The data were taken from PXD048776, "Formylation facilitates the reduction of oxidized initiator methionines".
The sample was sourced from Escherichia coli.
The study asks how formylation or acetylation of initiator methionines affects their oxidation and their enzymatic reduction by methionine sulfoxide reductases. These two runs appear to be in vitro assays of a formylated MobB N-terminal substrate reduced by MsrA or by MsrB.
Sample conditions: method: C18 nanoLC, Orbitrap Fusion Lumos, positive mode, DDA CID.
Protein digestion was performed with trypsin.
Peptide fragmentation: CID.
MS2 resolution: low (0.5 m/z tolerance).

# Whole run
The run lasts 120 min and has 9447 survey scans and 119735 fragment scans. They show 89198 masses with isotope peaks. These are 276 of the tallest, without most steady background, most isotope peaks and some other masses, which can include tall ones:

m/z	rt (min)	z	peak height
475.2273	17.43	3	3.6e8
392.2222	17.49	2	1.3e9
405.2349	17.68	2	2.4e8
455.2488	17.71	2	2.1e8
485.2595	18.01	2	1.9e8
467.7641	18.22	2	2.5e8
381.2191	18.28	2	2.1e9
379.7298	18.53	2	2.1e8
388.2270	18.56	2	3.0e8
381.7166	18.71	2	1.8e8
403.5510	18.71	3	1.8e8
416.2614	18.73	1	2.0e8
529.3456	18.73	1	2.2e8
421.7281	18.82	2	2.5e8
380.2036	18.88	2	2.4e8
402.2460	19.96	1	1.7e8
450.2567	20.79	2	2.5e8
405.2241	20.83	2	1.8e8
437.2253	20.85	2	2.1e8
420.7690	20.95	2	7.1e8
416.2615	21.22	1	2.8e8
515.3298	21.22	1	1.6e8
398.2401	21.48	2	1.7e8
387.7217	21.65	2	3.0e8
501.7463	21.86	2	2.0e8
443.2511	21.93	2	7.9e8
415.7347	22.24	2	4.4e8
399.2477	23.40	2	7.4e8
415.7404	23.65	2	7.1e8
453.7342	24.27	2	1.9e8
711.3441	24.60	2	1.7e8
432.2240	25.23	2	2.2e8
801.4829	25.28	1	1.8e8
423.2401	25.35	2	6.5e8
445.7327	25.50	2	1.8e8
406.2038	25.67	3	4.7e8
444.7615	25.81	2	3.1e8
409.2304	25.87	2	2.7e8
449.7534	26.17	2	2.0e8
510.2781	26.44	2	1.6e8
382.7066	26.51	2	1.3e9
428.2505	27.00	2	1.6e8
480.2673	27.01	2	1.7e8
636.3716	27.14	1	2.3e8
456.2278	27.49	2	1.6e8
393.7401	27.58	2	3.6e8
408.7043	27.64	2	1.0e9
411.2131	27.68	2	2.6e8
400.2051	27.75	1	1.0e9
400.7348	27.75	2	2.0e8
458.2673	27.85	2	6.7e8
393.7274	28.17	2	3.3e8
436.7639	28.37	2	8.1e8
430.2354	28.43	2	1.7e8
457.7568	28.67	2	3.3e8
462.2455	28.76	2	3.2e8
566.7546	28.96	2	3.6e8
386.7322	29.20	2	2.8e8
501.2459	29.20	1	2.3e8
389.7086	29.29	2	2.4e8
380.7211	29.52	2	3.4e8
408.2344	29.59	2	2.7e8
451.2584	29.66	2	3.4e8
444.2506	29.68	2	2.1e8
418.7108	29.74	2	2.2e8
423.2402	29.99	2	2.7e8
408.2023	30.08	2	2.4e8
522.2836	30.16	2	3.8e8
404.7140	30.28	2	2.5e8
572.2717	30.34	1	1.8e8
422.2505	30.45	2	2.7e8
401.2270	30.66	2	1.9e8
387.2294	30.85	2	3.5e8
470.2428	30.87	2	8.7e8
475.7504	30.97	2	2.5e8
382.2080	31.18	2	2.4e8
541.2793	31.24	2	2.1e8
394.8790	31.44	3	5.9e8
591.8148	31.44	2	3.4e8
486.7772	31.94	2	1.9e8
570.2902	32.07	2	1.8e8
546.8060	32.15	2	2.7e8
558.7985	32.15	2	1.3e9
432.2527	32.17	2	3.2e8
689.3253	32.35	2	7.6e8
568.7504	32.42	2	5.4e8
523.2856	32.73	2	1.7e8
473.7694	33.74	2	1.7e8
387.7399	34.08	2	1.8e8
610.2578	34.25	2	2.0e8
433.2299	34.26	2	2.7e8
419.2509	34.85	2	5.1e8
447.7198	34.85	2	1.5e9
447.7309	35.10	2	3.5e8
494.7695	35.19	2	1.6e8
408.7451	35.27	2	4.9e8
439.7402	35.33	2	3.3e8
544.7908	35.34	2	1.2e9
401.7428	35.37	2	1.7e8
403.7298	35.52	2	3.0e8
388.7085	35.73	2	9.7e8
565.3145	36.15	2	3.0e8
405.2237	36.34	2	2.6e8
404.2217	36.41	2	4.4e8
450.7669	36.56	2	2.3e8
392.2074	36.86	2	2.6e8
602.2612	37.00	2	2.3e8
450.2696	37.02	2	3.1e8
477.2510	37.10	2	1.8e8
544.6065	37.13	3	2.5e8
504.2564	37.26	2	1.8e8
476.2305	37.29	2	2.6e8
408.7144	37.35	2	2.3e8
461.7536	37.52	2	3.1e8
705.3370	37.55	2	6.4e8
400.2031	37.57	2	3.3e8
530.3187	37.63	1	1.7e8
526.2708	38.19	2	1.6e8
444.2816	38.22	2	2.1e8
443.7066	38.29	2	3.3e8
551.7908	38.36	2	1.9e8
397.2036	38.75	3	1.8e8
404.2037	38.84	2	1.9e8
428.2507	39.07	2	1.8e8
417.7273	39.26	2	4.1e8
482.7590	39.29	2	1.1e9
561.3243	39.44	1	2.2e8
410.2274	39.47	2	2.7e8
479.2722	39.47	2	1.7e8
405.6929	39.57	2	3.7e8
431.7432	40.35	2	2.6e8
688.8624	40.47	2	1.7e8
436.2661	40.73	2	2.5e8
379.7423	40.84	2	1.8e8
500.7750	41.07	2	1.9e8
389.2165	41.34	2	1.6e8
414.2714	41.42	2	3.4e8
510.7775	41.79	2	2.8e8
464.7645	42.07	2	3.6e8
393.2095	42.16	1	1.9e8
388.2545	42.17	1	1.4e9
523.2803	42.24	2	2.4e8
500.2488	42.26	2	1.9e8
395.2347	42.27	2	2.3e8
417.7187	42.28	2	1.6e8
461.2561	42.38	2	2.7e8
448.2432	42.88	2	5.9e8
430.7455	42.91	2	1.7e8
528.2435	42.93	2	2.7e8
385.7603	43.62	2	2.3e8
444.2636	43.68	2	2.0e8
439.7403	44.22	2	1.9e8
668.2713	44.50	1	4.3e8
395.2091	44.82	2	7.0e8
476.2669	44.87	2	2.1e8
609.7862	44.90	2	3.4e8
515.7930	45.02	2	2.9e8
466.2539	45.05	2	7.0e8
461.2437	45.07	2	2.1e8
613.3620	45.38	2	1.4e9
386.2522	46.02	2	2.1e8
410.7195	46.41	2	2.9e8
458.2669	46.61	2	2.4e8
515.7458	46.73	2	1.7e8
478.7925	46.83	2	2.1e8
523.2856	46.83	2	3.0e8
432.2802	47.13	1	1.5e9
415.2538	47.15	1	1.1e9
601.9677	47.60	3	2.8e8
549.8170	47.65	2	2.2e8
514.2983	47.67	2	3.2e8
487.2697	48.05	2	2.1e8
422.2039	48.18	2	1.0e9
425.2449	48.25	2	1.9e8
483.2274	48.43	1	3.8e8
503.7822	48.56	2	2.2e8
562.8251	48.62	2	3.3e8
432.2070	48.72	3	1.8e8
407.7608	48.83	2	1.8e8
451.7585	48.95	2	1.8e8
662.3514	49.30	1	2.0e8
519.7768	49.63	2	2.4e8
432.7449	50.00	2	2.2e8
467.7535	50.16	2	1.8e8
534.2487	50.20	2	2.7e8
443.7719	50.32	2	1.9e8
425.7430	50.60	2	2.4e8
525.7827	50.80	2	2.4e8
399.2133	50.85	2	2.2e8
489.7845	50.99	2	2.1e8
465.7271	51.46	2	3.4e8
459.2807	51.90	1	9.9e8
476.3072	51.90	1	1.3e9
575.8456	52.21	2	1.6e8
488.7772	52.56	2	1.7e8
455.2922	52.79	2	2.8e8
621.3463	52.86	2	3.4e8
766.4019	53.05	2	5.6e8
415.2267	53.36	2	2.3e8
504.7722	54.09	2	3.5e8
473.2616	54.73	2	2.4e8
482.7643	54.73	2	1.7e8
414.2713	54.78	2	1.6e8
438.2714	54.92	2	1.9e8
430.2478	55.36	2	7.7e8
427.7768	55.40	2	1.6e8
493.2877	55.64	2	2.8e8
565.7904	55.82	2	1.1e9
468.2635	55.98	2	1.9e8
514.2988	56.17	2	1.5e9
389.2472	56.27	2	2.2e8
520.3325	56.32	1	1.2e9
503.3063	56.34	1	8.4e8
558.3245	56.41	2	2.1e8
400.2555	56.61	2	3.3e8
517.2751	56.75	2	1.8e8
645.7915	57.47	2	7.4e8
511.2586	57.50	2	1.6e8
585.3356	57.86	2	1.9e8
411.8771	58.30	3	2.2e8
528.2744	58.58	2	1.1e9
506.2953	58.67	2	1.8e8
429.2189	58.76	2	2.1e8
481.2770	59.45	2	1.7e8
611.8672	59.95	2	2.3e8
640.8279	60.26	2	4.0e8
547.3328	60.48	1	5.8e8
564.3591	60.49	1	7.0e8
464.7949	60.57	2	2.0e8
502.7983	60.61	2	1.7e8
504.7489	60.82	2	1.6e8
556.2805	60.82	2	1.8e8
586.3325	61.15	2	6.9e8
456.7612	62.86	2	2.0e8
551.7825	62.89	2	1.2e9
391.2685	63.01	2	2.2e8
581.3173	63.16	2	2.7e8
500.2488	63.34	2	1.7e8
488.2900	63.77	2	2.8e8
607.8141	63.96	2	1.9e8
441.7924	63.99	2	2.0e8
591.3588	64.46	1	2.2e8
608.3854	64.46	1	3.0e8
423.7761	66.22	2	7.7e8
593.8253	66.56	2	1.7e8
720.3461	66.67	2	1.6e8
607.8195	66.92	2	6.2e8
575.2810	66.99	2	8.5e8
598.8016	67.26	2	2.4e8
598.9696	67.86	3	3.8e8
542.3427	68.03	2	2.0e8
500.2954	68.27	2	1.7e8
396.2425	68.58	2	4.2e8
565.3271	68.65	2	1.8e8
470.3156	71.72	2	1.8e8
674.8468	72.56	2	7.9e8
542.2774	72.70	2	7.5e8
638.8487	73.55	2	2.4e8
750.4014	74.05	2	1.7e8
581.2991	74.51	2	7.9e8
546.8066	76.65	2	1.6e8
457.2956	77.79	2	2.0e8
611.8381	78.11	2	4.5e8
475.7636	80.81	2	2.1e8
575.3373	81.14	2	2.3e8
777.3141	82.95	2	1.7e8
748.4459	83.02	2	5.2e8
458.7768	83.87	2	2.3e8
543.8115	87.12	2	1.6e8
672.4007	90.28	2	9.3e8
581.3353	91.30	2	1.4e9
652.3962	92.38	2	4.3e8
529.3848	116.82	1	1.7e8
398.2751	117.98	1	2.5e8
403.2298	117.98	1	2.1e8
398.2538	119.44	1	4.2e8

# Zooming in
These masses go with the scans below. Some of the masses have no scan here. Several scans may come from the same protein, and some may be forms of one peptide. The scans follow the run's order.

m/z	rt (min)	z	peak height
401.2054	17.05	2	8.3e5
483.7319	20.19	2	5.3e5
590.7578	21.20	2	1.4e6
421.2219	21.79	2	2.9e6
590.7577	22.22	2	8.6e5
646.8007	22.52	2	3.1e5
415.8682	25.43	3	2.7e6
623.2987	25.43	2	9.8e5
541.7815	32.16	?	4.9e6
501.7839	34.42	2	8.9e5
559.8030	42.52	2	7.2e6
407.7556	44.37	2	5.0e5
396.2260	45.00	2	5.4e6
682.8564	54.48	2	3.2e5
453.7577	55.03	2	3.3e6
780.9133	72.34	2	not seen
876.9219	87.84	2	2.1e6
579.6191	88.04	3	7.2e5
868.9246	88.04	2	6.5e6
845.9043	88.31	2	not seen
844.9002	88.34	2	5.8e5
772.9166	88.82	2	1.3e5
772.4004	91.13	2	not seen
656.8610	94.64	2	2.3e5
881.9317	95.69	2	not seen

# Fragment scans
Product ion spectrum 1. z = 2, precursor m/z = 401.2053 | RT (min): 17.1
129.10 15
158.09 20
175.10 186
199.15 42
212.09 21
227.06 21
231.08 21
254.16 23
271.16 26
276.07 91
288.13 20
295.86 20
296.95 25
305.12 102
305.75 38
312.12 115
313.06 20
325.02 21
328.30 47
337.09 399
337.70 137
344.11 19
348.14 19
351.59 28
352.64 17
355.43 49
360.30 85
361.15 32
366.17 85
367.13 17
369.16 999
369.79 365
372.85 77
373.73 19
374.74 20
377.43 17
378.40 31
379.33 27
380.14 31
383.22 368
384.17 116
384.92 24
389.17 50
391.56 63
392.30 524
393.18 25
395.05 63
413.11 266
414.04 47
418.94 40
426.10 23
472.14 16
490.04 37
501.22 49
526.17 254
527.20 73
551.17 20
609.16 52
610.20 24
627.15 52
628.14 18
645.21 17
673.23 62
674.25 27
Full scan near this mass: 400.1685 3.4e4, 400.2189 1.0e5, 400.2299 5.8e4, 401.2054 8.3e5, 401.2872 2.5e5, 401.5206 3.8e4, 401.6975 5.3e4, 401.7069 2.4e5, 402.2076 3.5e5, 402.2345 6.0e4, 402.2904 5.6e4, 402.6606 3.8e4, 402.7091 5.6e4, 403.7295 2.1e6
Assigned peaks: 175.10 is y1 | 312.12 is y2 | 413.11 is y3 | 526.17 is y4 | 673.23 is y5 | 337.09 is y5^2+ | 276.07 is b3 | 389.17 is b4 | 490.04 is b5 | 627.15 is b6 | 609.16 is b6-H2O | 392.30 is prec-H2O^2+ | 414.04 is y3 isotope | 527.20 is y4 isotope | 610.20 is b6-H2O isotope | 628.14 is b6 isotope | 674.25 is y5 isotope
Hits:
* GAM[+15.9949]LTHR: near certain, 99%

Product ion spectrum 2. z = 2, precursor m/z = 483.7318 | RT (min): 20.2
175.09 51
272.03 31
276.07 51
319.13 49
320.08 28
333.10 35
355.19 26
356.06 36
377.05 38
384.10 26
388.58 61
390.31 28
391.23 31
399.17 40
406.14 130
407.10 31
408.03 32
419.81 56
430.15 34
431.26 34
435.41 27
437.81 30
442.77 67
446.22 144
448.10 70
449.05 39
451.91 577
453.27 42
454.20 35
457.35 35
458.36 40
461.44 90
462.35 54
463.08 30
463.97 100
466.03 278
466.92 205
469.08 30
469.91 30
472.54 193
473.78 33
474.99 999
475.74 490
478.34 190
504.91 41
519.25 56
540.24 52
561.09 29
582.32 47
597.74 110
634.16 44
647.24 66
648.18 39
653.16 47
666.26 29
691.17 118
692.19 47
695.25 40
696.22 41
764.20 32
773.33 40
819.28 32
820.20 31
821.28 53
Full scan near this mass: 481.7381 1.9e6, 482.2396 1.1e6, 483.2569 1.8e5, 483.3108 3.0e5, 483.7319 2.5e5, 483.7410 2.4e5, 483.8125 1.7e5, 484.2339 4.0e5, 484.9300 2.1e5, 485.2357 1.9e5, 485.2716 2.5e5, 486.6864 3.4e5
Assigned peaks: 319.13 is y3 | 406.14 is y4 | 519.25 is y5 | 647.24 is y6 | 819.28 is y8 | 320.08 is b3 | 448.10 is b4 | 561.09 is b5 | 430.15 is b4-H2O | 474.99 is prec-H2O^2+ | 407.10 is y4 isotope
Hits:
* M[+15.9949]GDQLSTAK: near certain, 99%

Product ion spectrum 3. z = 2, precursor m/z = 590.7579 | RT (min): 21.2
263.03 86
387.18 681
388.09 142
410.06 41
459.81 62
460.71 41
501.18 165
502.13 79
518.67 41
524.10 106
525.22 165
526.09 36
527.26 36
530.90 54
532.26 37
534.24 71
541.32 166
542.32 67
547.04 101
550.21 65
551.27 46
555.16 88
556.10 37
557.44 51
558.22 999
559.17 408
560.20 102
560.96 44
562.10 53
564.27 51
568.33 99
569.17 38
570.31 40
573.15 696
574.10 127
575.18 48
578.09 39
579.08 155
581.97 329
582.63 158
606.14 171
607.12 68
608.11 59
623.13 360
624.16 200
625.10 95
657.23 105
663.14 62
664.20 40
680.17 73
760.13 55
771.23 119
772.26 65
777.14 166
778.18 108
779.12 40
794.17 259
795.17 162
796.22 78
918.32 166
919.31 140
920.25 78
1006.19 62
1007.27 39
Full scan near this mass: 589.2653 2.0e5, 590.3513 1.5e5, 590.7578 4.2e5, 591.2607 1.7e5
Assigned peaks: 387.18 is y3 | 501.18 is y4 | 558.22 is y5 | 657.23 is y6 | 771.23 is y7 | 918.32 is y8 | 459.81 is y8^2+ | 541.32 is y9^2+ | 263.03 is b2 | 410.06 is b3 | 524.10 is b4 | 623.13 is b5 | 680.17 is b6 | 794.17 is b7 | 1006.19 is b9 | 606.14 is b5-NH3 | 663.14 is b6-NH3 | 777.14 is b7-NH3 | 581.97 is prec-H2O^2+ | 388.09 is y3 isotope | 559.17 is y5 isotope | 607.12 is b5-NH3 isotope | 772.26 is y7 isotope | 778.18 is b7-NH3 isotope | 795.17 is b7 isotope | 1007.27 is b9 isotope
Hits:
* VM[+31.9898]M[+15.9949]NVGNPDR: very likely, 85%
* none of these: long shot, 15%

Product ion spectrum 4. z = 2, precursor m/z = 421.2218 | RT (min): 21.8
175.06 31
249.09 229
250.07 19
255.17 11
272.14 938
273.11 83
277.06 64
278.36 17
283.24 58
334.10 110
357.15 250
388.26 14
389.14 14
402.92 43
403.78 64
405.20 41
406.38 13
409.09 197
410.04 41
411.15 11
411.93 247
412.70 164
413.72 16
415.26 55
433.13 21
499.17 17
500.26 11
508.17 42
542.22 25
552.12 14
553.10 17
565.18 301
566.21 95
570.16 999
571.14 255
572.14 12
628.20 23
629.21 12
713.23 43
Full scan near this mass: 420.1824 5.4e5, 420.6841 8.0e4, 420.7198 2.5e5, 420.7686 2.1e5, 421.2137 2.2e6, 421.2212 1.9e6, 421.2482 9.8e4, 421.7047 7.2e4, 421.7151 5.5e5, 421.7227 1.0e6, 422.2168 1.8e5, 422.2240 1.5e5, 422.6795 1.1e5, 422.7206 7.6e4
Assigned peaks: 175.06 is y1 | 272.14 is y2 | 409.09 is y3 | 508.17 is y4 | 565.18 is y5 | 283.24 is y5^2+ | 277.06 is b2 | 334.10 is b3 | 433.13 is b4 | 570.16 is b5 | 415.26 is b4-H2O | 249.09 is a2 | 405.20 is a4 | 542.22 is a5 | 411.93 is prec-H2O^2+ | 410.04 is y3 isotope | 566.21 is y5 isotope | 571.14 is b5 isotope
Hits:
* M[+31.9898]IGVHPR: very likely, 90%

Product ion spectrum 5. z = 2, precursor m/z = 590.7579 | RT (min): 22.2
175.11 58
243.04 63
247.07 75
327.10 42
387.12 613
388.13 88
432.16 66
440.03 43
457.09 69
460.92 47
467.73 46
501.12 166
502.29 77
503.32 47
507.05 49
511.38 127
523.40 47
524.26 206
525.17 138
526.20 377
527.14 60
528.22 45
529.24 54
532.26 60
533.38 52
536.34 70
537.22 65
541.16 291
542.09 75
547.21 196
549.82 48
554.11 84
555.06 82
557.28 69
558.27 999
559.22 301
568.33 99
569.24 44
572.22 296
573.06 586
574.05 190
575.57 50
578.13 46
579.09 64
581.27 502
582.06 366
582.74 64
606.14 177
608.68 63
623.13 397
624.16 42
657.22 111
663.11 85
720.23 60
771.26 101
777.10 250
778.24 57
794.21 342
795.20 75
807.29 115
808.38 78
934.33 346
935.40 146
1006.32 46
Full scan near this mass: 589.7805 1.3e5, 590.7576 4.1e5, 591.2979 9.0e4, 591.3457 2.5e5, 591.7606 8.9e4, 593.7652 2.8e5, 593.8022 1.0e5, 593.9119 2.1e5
The same precursor as scan 3. A modification may sit on another residue here, which would move the fragments between the two sites. Recurring here: scan 3's b5, b7, b9, y3, y4, y5, y6 and y7.
Assigned peaks: 175.11 is y1 | 387.12 is y3 | 501.12 is y4 | 558.27 is y5 | 657.22 is y6 | 771.26 is y7 | 934.33 is y8 | 467.73 is y8^2+ | 247.07 is b2 | 524.26 is b4 | 623.13 is b5 | 794.21 is b7 | 1006.32 is b9 | 507.05 is b4-NH3 | 606.14 is b5-NH3 | 663.11 is b6-NH3 | 777.10 is b7-NH3 | 541.16 is y5-NH3 or y9^2+ | 581.27 is prec-H2O^2+ | 388.13 is y3 isotope | 559.22 is y5 isotope | 624.16 is b5 isotope | 778.24 is b7-NH3 isotope | 795.20 is b7 isotope | 935.40 is y8 isotope
Hits:
* VM[+15.9949]M[+31.9898]NVGNPDR: very likely, 90%

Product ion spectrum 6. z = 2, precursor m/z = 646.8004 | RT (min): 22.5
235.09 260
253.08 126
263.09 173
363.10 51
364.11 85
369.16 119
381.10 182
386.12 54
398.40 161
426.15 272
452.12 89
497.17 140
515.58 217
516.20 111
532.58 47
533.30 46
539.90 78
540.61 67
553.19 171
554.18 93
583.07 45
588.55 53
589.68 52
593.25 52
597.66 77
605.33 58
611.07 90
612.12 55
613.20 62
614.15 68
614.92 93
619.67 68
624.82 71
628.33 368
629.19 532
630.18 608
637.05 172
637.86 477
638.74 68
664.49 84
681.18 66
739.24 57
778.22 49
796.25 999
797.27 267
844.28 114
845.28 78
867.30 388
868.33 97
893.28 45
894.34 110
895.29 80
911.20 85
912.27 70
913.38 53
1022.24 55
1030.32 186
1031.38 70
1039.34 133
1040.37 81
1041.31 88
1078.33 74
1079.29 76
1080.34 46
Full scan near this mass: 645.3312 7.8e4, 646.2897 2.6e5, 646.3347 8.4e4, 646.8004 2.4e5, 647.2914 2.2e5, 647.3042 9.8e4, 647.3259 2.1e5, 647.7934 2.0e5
Assigned peaks: 796.25 is y7 | 867.30 is y8 | 1030.32 is y9 | 515.58 is y9^2+ | 263.09 is b2 | 426.15 is b3 | 497.17 is b4 | 452.12 is y4-H2O | 681.18 is y6-H2O | 778.22 is y7-H2O | 235.09 is a2 | 637.86 is prec-H2O^2+ | 797.27 is y7 isotope | 868.33 is y8 isotope | 1031.38 is y9 isotope
Hits:
* M[+31.9898]VYAPTQEHGK: long shot, 35%
* none of these: likely, 65%

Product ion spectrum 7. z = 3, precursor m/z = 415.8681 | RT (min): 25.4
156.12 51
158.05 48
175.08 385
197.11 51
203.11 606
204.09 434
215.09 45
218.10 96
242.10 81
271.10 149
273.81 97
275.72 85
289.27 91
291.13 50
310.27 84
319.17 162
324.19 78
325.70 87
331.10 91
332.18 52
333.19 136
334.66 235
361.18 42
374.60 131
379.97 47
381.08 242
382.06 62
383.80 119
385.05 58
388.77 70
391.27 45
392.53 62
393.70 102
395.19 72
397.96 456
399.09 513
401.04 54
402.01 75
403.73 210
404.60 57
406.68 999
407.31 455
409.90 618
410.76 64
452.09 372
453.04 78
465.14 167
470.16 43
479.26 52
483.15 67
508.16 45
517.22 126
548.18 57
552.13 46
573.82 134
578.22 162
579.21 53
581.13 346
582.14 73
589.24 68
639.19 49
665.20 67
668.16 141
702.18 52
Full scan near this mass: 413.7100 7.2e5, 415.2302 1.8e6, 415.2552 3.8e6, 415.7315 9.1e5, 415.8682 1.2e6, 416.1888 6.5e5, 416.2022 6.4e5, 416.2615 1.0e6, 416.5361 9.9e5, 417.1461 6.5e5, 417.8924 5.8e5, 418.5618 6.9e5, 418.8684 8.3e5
Assigned peaks: 175.08 is y1 | 452.09 is y3 | 581.13 is y4 | 668.16 is y5 | 334.66 is y5^2+ | 391.27 is y6^2+ | 517.22 is y8^2+ | 573.82 is y9^2+ | 465.14 is b4 | 578.22 is b5 | 665.20 is b6 | 333.19 is b6^2+ | 397.96 is b7^2+ | 479.26 is b8^2+ | 158.05 is y1-NH3 | 271.10 is y2-H2O | 325.70 is y5-H2O^2+ | 409.90 is prec-H2O^3+ | 453.04 is y3 isotope | 579.21 is b5 isotope | 582.14 is y4 isotope
Hits:
* VIHDISEM[+31.9898]NR: very likely, 90%

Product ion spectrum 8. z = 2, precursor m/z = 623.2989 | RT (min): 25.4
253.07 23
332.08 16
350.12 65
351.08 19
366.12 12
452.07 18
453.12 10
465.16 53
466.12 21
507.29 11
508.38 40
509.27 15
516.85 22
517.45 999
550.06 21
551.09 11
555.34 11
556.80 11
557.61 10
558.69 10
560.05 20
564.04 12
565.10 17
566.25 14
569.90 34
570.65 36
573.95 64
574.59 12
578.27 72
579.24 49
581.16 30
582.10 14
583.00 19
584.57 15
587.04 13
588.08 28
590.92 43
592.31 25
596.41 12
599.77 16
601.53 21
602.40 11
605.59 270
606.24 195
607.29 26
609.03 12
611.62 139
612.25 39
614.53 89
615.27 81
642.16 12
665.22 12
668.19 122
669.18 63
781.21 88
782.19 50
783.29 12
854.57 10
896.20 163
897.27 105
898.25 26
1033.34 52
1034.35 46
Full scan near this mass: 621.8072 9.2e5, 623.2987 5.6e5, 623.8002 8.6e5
The same neutral mass as scan 7, at another charge and at about the same time. Shared peaks include that scan's b4, b5, y4, y5 and y8^2+.
Assigned peaks: 581.16 is y4 | 668.19 is y5 | 781.21 is y6 | 896.20 is y7 | 1033.34 is y8 | 517.45 is y8^2+ | 350.12 is b3 | 465.16 is b4 | 578.27 is b5 | 614.53 is prec-H2O^2+ | 615.27 is prec-NH3^2+ | 351.08 is b3 isotope | 466.12 is b4 isotope | 582.10 is y4 isotope | 669.18 is y5 isotope | 782.19 is y6 isotope | 897.27 is y7 isotope
Hits:
* VIHDISEM[+31.9898]NR: very likely, 85%
* none of these: long shot, 15%

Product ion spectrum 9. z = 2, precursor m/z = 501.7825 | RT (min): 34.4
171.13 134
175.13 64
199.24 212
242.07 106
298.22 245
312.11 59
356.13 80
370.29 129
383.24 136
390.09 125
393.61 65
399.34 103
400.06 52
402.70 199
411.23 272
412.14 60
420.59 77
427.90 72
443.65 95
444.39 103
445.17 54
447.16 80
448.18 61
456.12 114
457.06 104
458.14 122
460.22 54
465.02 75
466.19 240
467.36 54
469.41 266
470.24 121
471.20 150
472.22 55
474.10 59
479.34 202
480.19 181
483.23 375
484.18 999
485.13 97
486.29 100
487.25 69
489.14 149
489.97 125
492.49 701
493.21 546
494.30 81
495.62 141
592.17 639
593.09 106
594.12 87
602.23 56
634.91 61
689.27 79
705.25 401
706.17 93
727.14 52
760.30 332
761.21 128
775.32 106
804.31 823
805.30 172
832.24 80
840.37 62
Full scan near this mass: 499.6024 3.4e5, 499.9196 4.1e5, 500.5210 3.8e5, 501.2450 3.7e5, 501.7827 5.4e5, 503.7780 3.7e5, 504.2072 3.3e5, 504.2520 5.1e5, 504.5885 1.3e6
Assigned peaks: 175.13 is y1 | 390.09 is y3 | 592.17 is y5 | 705.25 is y6 | 804.31 is y7 | 402.70 is y7^2+ | 298.22 is b3 | 411.23 is b4 | 460.22 is y4-NH3 | 171.13 is a2 | 383.24 is a4 | 492.49 is prec-H2O^2+ | 412.14 is b4 isotope | 593.09 is y5 isotope | 706.17 is y6 isotope | 805.30 is y7 isotope
Hits:
* VVVLDSNTR: near certain, 99%

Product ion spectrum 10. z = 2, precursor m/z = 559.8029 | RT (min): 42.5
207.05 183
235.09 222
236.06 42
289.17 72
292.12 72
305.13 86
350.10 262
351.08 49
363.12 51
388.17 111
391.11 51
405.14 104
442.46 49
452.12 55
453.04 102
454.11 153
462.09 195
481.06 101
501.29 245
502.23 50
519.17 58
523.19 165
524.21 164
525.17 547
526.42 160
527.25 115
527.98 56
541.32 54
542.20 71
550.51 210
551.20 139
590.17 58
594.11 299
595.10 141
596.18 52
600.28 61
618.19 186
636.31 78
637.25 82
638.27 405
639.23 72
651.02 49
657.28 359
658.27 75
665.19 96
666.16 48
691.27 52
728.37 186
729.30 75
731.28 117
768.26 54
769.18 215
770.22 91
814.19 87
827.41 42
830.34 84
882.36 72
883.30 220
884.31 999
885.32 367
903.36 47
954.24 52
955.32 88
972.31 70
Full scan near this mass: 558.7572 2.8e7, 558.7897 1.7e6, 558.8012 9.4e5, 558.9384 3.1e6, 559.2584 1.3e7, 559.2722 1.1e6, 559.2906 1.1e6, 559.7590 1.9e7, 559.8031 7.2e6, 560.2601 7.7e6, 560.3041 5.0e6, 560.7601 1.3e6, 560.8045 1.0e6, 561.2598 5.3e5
Assigned peaks: 289.17 is y2 | 388.17 is y3 | 501.29 is y4 | 657.28 is y6 | 728.37 is y7 | 827.41 is y8 | 391.11 is b4 | 462.09 is b5 | 519.17 is b6 | 618.19 is b7 | 731.28 is b8 | 830.34 is b9 | 363.12 is a4 | 590.17 is a7 | 502.23 is y4 isotope | 658.27 is y6 isotope | 729.30 is y7 isotope
Hits:
* AGM[+31.9898]VAGVIVNR: very likely, 85%
* none of these: long shot, 15%

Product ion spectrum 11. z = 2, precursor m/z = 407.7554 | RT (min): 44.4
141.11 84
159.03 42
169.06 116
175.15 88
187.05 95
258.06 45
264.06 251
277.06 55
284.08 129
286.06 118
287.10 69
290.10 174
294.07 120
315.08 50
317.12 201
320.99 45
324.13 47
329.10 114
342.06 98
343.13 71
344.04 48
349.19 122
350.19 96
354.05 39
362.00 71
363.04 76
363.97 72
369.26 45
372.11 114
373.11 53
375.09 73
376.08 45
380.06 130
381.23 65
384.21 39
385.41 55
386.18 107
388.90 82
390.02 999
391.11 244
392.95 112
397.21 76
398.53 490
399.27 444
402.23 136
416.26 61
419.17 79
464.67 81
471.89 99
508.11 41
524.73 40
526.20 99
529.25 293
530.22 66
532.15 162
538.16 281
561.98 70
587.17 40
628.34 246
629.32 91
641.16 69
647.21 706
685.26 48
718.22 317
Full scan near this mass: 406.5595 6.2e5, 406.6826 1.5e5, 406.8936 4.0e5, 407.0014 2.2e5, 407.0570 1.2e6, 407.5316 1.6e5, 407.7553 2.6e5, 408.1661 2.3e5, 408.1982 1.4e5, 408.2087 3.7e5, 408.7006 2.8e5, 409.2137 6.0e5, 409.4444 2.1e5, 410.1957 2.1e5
Assigned peaks: 317.12 is y3 | 416.26 is y4 | 529.25 is y5 | 628.34 is y6 | 187.05 is b2 | 286.06 is b3 | 169.06 is b2-H2O | 159.03 is a2 | 258.06 is a3 | 398.53 is prec-H2O^2+ | 530.22 is y5 isotope | 629.32 is y6 isotope
Hits:
* DAVLVAVK: near certain, 98%

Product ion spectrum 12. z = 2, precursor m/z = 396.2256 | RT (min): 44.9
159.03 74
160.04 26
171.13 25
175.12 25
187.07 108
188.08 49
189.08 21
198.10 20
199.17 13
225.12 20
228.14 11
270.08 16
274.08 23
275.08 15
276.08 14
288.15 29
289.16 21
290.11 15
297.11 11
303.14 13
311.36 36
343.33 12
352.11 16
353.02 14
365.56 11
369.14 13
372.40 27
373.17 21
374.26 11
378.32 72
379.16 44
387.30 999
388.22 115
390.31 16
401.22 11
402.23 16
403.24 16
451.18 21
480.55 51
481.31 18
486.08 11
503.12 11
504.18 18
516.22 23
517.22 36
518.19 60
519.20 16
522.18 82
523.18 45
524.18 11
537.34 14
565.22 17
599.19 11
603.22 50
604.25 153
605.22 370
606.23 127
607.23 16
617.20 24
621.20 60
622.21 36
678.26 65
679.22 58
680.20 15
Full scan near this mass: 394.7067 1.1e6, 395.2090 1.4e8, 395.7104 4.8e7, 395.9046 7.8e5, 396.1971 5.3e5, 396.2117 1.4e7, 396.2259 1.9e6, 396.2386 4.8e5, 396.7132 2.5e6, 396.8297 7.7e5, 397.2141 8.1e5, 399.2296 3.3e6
Assigned peaks: 175.12 is y1 | 288.15 is y2 | 451.18 is y3 | 522.18 is y4 | 621.20 is y5 | 678.26 is y6 | 171.13 is b2 | 617.20 is b6 | 603.22 is y5-H2O | 604.25 is y5-NH3 | 387.30 is prec-H2O^2+
Hits:
* IGVAM[+31.9898]LR: very likely, 85%
* none of these: long shot, 15%

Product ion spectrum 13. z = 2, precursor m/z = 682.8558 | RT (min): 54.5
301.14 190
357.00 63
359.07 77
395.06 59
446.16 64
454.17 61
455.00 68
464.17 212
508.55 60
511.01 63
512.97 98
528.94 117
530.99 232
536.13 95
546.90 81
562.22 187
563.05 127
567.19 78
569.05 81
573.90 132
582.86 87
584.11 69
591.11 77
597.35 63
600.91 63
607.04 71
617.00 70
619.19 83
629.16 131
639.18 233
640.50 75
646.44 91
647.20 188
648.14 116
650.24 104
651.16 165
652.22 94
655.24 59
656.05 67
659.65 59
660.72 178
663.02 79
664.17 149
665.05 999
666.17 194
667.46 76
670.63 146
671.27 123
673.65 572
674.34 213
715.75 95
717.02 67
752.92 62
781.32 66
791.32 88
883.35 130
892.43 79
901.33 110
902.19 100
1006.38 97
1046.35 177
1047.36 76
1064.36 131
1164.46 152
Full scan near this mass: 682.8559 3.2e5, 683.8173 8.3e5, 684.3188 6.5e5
Assigned peaks: 301.14 is y3 | 464.17 is y4 | 791.32 is y7 | 892.43 is y8 | 1006.38 is y9 | 1164.46 is y11 | 582.86 is y11^2+ | 639.18 is y12^2+ | 359.07 is b4 | 901.33 is b9 | 1064.36 is b10 | 446.16 is y4-H2O | 455.00 is b5-H2O | 883.35 is b9-H2O | 1046.35 is b10-H2O | 673.65 is prec-H2O^2+
Hits:
* SIGTNTIDVYPGK: near certain, 99%

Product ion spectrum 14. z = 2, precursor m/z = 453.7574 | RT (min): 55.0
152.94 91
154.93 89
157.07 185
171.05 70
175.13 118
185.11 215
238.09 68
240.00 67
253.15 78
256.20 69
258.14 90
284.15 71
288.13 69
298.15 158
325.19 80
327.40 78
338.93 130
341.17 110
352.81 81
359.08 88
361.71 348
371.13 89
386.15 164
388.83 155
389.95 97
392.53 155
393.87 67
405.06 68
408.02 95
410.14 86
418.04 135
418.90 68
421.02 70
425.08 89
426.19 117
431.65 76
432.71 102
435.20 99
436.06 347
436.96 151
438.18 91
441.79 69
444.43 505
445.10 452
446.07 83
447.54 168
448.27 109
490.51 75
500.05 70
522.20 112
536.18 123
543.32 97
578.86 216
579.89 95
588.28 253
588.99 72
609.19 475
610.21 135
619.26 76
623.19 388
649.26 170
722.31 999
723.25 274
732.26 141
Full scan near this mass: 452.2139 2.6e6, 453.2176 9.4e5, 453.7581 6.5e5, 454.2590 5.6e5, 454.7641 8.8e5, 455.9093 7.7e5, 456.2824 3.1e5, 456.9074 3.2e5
Assigned peaks: 175.13 is y1 | 288.13 is y2 | 359.08 is y3 | 522.20 is y4 | 609.19 is y5 | 722.31 is y6 | 361.71 is y6^2+ | 185.11 is b2 | 298.15 is b3 | 619.26 is b6 | 732.26 is b7 | 341.17 is y3-H2O | 157.07 is a2 or y1-H2O | 444.43 is prec-H2O^2+ | 610.21 is y5 isotope | 723.25 is y6 isotope
Hits:
* ALLSM[+31.9898]AIR: very likely, 90%

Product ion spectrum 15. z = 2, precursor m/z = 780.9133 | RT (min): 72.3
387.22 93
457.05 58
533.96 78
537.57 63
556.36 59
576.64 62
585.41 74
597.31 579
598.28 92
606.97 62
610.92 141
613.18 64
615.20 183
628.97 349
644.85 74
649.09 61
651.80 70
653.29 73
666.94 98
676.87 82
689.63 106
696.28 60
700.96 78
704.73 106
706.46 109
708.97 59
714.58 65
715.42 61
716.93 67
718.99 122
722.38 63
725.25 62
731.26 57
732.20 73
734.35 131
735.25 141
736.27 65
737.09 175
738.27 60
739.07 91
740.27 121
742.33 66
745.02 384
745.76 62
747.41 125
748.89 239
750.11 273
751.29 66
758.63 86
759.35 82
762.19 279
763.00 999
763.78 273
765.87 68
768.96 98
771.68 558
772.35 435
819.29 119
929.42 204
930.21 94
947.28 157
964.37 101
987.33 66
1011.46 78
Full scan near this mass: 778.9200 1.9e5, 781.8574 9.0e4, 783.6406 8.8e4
Assigned peaks: 387.22 is y3 | 597.31 is y5 | 725.25 is y6 | 929.42 is y8 | 716.93 is y12^2+ | 964.37 is b8 | 615.20 is b5-NH3 | 762.19 is b6-NH3 | 819.29 is b7-NH3 | 947.28 is b8-NH3 | 771.68 is prec-H2O^2+ | 598.28 is y5 isotope
Hits:
* QLENM[+15.9949]FGQPLLVR: very likely, 90%

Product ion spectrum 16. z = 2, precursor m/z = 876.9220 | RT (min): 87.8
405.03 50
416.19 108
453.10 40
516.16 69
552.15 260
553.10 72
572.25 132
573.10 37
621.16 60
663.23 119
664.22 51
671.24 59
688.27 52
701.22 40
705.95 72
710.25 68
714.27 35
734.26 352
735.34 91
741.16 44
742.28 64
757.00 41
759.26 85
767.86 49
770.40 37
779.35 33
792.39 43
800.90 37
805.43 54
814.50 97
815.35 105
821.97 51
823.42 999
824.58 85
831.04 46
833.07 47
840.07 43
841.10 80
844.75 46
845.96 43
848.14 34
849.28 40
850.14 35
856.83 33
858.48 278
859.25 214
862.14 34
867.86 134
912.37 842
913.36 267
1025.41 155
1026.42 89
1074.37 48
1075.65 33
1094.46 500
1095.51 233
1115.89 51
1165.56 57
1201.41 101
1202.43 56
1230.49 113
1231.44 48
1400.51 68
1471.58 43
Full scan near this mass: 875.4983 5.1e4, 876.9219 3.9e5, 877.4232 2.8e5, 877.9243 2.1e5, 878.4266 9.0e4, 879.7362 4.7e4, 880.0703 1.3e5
Assigned peaks: no assignments
Hits: no confident match

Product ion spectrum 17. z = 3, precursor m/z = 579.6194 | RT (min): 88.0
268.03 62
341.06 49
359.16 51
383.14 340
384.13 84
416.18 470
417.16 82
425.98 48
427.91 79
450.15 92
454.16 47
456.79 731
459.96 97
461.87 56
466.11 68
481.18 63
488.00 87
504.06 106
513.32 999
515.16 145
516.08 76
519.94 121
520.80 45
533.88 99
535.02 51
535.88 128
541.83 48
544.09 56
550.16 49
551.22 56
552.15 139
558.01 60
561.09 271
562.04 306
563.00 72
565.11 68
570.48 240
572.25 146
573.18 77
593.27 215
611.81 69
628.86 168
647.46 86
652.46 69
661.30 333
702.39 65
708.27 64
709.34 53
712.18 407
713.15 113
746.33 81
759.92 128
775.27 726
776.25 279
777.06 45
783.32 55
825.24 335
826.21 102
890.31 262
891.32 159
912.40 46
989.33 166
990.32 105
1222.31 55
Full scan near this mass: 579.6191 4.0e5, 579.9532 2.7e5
Assigned peaks: 359.16 is y3 | 416.18 is y4 | 515.16 is y5 | 572.25 is y6 | 912.40 is y9 | 456.79 is y9^2+ | 513.32 is y10^2+ | 593.27 is y11^2+ | 628.86 is y12^2+ | 702.39 is y13^2+ | 759.92 is y14^2+ | 481.18 is b4 | 552.15 is b5 | 712.18 is b6 | 825.24 is b7 | 461.87 is b8^2+ | 1222.31 is b11 | 611.81 is b11^2+ | 661.30 is b12^2+ | 746.33 is b14^2+ | 341.06 is y3-H2O | 417.16 is y4 isotope | 713.15 is b6 isotope | 826.21 is b7 isotope
Hits:
* AFDFAC[+57.0215]LPNEGVGLAR: near certain, 99%

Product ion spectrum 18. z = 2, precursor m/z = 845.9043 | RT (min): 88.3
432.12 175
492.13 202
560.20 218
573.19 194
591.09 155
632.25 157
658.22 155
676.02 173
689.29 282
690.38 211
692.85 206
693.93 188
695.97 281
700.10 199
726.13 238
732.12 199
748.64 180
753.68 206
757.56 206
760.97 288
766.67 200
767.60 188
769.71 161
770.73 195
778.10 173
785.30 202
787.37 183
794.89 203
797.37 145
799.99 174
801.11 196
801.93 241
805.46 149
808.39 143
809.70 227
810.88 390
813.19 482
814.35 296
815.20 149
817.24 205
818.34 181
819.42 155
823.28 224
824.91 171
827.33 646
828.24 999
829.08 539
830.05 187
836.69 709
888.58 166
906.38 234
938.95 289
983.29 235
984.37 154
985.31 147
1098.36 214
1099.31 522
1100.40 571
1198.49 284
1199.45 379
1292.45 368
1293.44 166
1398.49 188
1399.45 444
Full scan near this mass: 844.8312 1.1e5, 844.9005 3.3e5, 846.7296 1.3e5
Assigned peaks: 432.12 is y4 | 560.20 is y5 | 689.29 is y6 | 1098.36 is y9 | 492.13 is b4 | 591.09 is b5 | 573.19 is b5-H2O | 983.29 is y8 or b8-NH3 | 836.69 is prec-NH3^2+
Hits:
* YQSLVDM[+15.9949]FEQSVAR as its M+2 isotope: near certain, 99%

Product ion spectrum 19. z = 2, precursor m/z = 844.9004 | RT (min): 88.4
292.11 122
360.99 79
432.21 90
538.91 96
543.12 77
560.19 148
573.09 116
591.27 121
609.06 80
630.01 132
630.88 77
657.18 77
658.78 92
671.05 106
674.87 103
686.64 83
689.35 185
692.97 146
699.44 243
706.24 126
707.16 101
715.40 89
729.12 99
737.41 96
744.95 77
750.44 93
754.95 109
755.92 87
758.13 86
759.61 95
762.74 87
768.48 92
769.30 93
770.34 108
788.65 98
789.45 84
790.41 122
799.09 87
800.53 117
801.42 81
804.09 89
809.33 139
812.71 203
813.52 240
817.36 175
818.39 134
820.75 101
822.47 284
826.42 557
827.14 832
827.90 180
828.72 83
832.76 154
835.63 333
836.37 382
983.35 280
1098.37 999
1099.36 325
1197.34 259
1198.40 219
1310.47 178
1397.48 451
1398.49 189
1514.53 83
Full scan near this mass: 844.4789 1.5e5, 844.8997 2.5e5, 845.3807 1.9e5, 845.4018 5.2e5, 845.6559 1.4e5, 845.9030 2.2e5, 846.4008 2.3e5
Assigned peaks: 432.21 is y4 | 560.19 is y5 | 689.35 is y6 | 836.37 is y7 | 983.35 is y8 | 1098.37 is y9 | 1197.34 is y10 | 1310.47 is y11 | 1397.48 is y12 | 699.44 is y12^2+ | 292.11 is b2 | 591.27 is b5 | 706.24 is b6 | 1514.53 is b13 | 543.12 is y5-NH3 | 360.99 is b3-H2O | 573.09 is b5-H2O | 835.63 is prec-H2O^2+ | 1099.36 is y9 isotope | 1198.40 is y10 isotope | 1398.49 is y12 isotope
Hits:
* YQSLVDM[+15.9949]FEQSVAR: near certain, 99%

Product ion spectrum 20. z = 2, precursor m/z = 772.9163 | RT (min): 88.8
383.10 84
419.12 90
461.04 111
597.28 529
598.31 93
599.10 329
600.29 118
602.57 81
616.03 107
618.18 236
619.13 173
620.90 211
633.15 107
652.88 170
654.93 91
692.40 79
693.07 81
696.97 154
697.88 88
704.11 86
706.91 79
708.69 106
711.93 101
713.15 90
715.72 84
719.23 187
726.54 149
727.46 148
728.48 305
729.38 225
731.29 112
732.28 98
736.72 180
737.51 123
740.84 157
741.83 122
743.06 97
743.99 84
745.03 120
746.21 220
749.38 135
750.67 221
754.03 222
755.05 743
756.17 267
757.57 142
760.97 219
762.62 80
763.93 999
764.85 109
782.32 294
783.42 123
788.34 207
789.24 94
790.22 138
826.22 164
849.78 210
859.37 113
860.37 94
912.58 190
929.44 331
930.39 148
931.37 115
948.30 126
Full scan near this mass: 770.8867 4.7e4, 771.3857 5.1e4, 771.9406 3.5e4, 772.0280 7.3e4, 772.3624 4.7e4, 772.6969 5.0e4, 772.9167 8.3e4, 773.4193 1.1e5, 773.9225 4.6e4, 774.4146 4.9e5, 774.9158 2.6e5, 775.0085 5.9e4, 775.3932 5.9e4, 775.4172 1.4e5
Relative to scan 15, the neutral mass is about 15.99 Da lighter. Recurring here: that scan's y5 and y8. Moved by the same mass: scan 15's b8 to 948.30.
Assigned peaks: 597.28 is y5 | 782.32 is y7 | 929.44 is y8 | 616.03 is b5 | 948.30 is b8 | 599.10 is b5-NH3 | 746.21 is b6-NH3 | 763.93 is prec-H2O^2+ | 598.31 is y5 isotope | 600.29 is b5-NH3 isotope | 783.42 is y7 isotope
Hits:
* QLENMFGQPLLVR: very likely, 90%

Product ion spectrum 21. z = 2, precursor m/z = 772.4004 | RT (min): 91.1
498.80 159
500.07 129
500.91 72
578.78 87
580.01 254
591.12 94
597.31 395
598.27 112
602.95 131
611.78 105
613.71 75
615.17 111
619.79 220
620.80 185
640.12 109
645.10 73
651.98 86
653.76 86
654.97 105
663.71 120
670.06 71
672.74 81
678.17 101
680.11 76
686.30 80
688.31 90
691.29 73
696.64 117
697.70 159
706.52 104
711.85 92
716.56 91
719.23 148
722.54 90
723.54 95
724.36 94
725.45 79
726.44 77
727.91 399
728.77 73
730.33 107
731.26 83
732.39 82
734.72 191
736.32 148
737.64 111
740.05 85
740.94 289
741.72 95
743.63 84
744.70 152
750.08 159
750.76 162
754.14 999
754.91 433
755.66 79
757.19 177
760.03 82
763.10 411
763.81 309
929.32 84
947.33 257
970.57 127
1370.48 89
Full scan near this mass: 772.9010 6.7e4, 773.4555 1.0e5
Assigned peaks: 500.07 is y4 | 597.31 is y5 | 615.17 is b5 | 947.33 is b8 | 929.32 is b8-H2O or y8 | 763.10 is prec-H2O^2+
Hits:
* [-17.0265]-QLENM[+15.9949]FGQPLLVR: very likely, 90%

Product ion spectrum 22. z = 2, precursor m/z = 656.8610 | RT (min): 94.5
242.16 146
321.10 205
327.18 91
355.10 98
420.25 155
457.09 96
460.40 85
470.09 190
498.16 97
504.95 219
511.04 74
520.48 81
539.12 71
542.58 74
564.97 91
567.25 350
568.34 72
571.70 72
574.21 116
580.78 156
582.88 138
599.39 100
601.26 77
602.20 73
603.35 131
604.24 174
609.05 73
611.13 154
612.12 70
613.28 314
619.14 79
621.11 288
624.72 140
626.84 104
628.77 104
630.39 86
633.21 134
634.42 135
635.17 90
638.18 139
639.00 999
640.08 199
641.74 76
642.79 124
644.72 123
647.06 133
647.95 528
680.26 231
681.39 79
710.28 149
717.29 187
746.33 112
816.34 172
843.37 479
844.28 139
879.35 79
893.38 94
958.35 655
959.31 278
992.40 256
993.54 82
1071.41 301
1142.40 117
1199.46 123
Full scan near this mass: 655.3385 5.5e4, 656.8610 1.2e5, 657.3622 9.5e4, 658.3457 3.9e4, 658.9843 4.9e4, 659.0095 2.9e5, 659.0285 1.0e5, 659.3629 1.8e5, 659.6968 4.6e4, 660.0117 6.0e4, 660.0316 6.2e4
Assigned peaks: 321.10 is y3 | 420.25 is y4 | 567.25 is y5 | 680.26 is y6 | 843.37 is y7 | 958.35 is y8 | 1071.41 is y9 | 1142.40 is y10 | 571.70 is y10^2+ | 1199.46 is y11 | 242.16 is b3 | 355.10 is b4 | 470.09 is b5 | 633.21 is b6 | 746.33 is b7 | 893.38 is b8 | 992.40 is b9 | 327.18 is a4 | 647.95 is prec-H2O^2+ | 568.34 is y5 isotope | 681.39 is y6 isotope | 844.28 is y7 isotope | 959.31 is y8 isotope | 993.54 is b9 isotope
Hits:
* LGALDYLFVSSK: near certain, 99%

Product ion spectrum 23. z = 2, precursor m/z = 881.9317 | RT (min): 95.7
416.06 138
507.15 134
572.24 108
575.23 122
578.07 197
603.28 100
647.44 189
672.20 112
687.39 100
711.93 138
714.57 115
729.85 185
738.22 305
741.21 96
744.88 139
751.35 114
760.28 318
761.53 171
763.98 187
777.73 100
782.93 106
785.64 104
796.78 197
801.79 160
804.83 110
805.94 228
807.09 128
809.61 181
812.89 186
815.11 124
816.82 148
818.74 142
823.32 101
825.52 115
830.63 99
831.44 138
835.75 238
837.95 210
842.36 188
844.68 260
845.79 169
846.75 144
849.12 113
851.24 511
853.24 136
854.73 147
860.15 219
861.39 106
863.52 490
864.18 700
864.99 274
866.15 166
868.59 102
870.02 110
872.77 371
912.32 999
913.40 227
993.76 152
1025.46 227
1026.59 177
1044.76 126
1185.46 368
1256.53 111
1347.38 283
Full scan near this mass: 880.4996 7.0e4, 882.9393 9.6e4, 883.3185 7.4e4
Against scan 17, this peptide measures about 26.01 Da heavier. Shared peaks include scan 17's y4, y6, y9 and y14^2+. Moved by the same mass: scan 17's b4 to 507.15, b5 to 578.07, b6 to 738.22, b7 to 851.24.
Assigned peaks: 416.06 is y4 | 572.24 is y6 | 912.32 is y9 | 1025.46 is y10 | 1185.46 is y11 | 1256.53 is y12 | 760.28 is y14^2+ | 507.15 is b4 | 578.07 is b5 | 738.22 is b6 | 851.24 is b7 | 823.32 is a7 | 872.77 is prec-H2O^2+ | 913.40 is y9 isotope | 1026.59 is y10 isotope
Hits:
* [+26.0157]-AFDFAC[+57.0215]LPNEGVGLAR: very likely, 85%
* none of these: long shot, 15%

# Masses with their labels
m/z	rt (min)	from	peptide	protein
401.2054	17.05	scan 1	GAM[+15.9949]LTHR	fadD
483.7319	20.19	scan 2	M[+15.9949]GDQLSTAK	fadD
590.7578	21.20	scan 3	VM[+31.9898]M[+15.9949]NVGNPDR	ppsA
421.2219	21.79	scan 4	M[+31.9898]IGVHPR	ppsA
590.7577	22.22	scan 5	VM[+15.9949]M[+31.9898]NVGNPDR	ppsA
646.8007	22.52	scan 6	M[+31.9898]VYAPTQEHGK (only a guess)	ppsA, if the peptide is right
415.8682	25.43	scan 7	VIHDISEM[+31.9898]NR	ppsA
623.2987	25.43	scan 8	VIHDISEM[+31.9898]NR	ppsA
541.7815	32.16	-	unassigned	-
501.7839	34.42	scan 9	VVVLDSNTR	macB
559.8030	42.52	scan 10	AGM[+31.9898]VAGVIVNR	udp
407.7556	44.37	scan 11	DAVLVAVK	ppsA
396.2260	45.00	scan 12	IGVAM[+31.9898]LR	ldhA
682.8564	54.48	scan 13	SIGTNTIDVYPGK	macB
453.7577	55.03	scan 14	ALLSM[+31.9898]AIR	ppsA
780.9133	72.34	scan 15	QLENM[+15.9949]FGQPLLVR	argP
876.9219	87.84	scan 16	unassigned	-
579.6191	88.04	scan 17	AFDFAC[+57.0215]LPNEGVGLAR	ppsA
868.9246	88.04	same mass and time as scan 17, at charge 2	AFDFAC[+57.0215]LPNEGVGLAR	ppsA
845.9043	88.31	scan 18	YQSLVDM[+15.9949]FEQSVAR as its M+2 isotope	fadD
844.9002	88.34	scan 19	YQSLVDM[+15.9949]FEQSVAR	fadD
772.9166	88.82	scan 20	QLENMFGQPLLVR	argP
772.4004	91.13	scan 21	[-17.0265]-QLENM[+15.9949]FGQPLLVR	argP
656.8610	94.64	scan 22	LGALDYLFVSSK	argP
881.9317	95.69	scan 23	[+26.0157]-AFDFAC[+57.0215]LPNEGVGLAR	ppsA

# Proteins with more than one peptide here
- Scans 1, 2, 18 and 19: 3 peptides of Long-chain-fatty-acid--CoA ligase (fadD, P69451). These scans cover residues 22-35, 152-160 and 223-229 of its 561 residues.
- Scans 3, 4, 5, 7, 8, 11, 14, 17 and 23: 6 peptides of Phosphoenolpyruvate synthase (ppsA, P23538). These scans cover residues 154-161, 376-385, 486-511, 519-525 and 732-739 of its 792 residues. Scan 6 may belong here too.
- Scans 9 and 13: 2 peptides of Macrolide export ATP-binding/permease protein MacB (macB, Q8XED0). These scans cover residues 306-318 and 401-409 of its 648 residues.
- Scans 15, 20, 21 and 22: 2 peptides of HTH-type transcriptional regulator ArgP (argP, P0A8S3). These scans cover residues 41-53 and 159-170 of its 297 residues.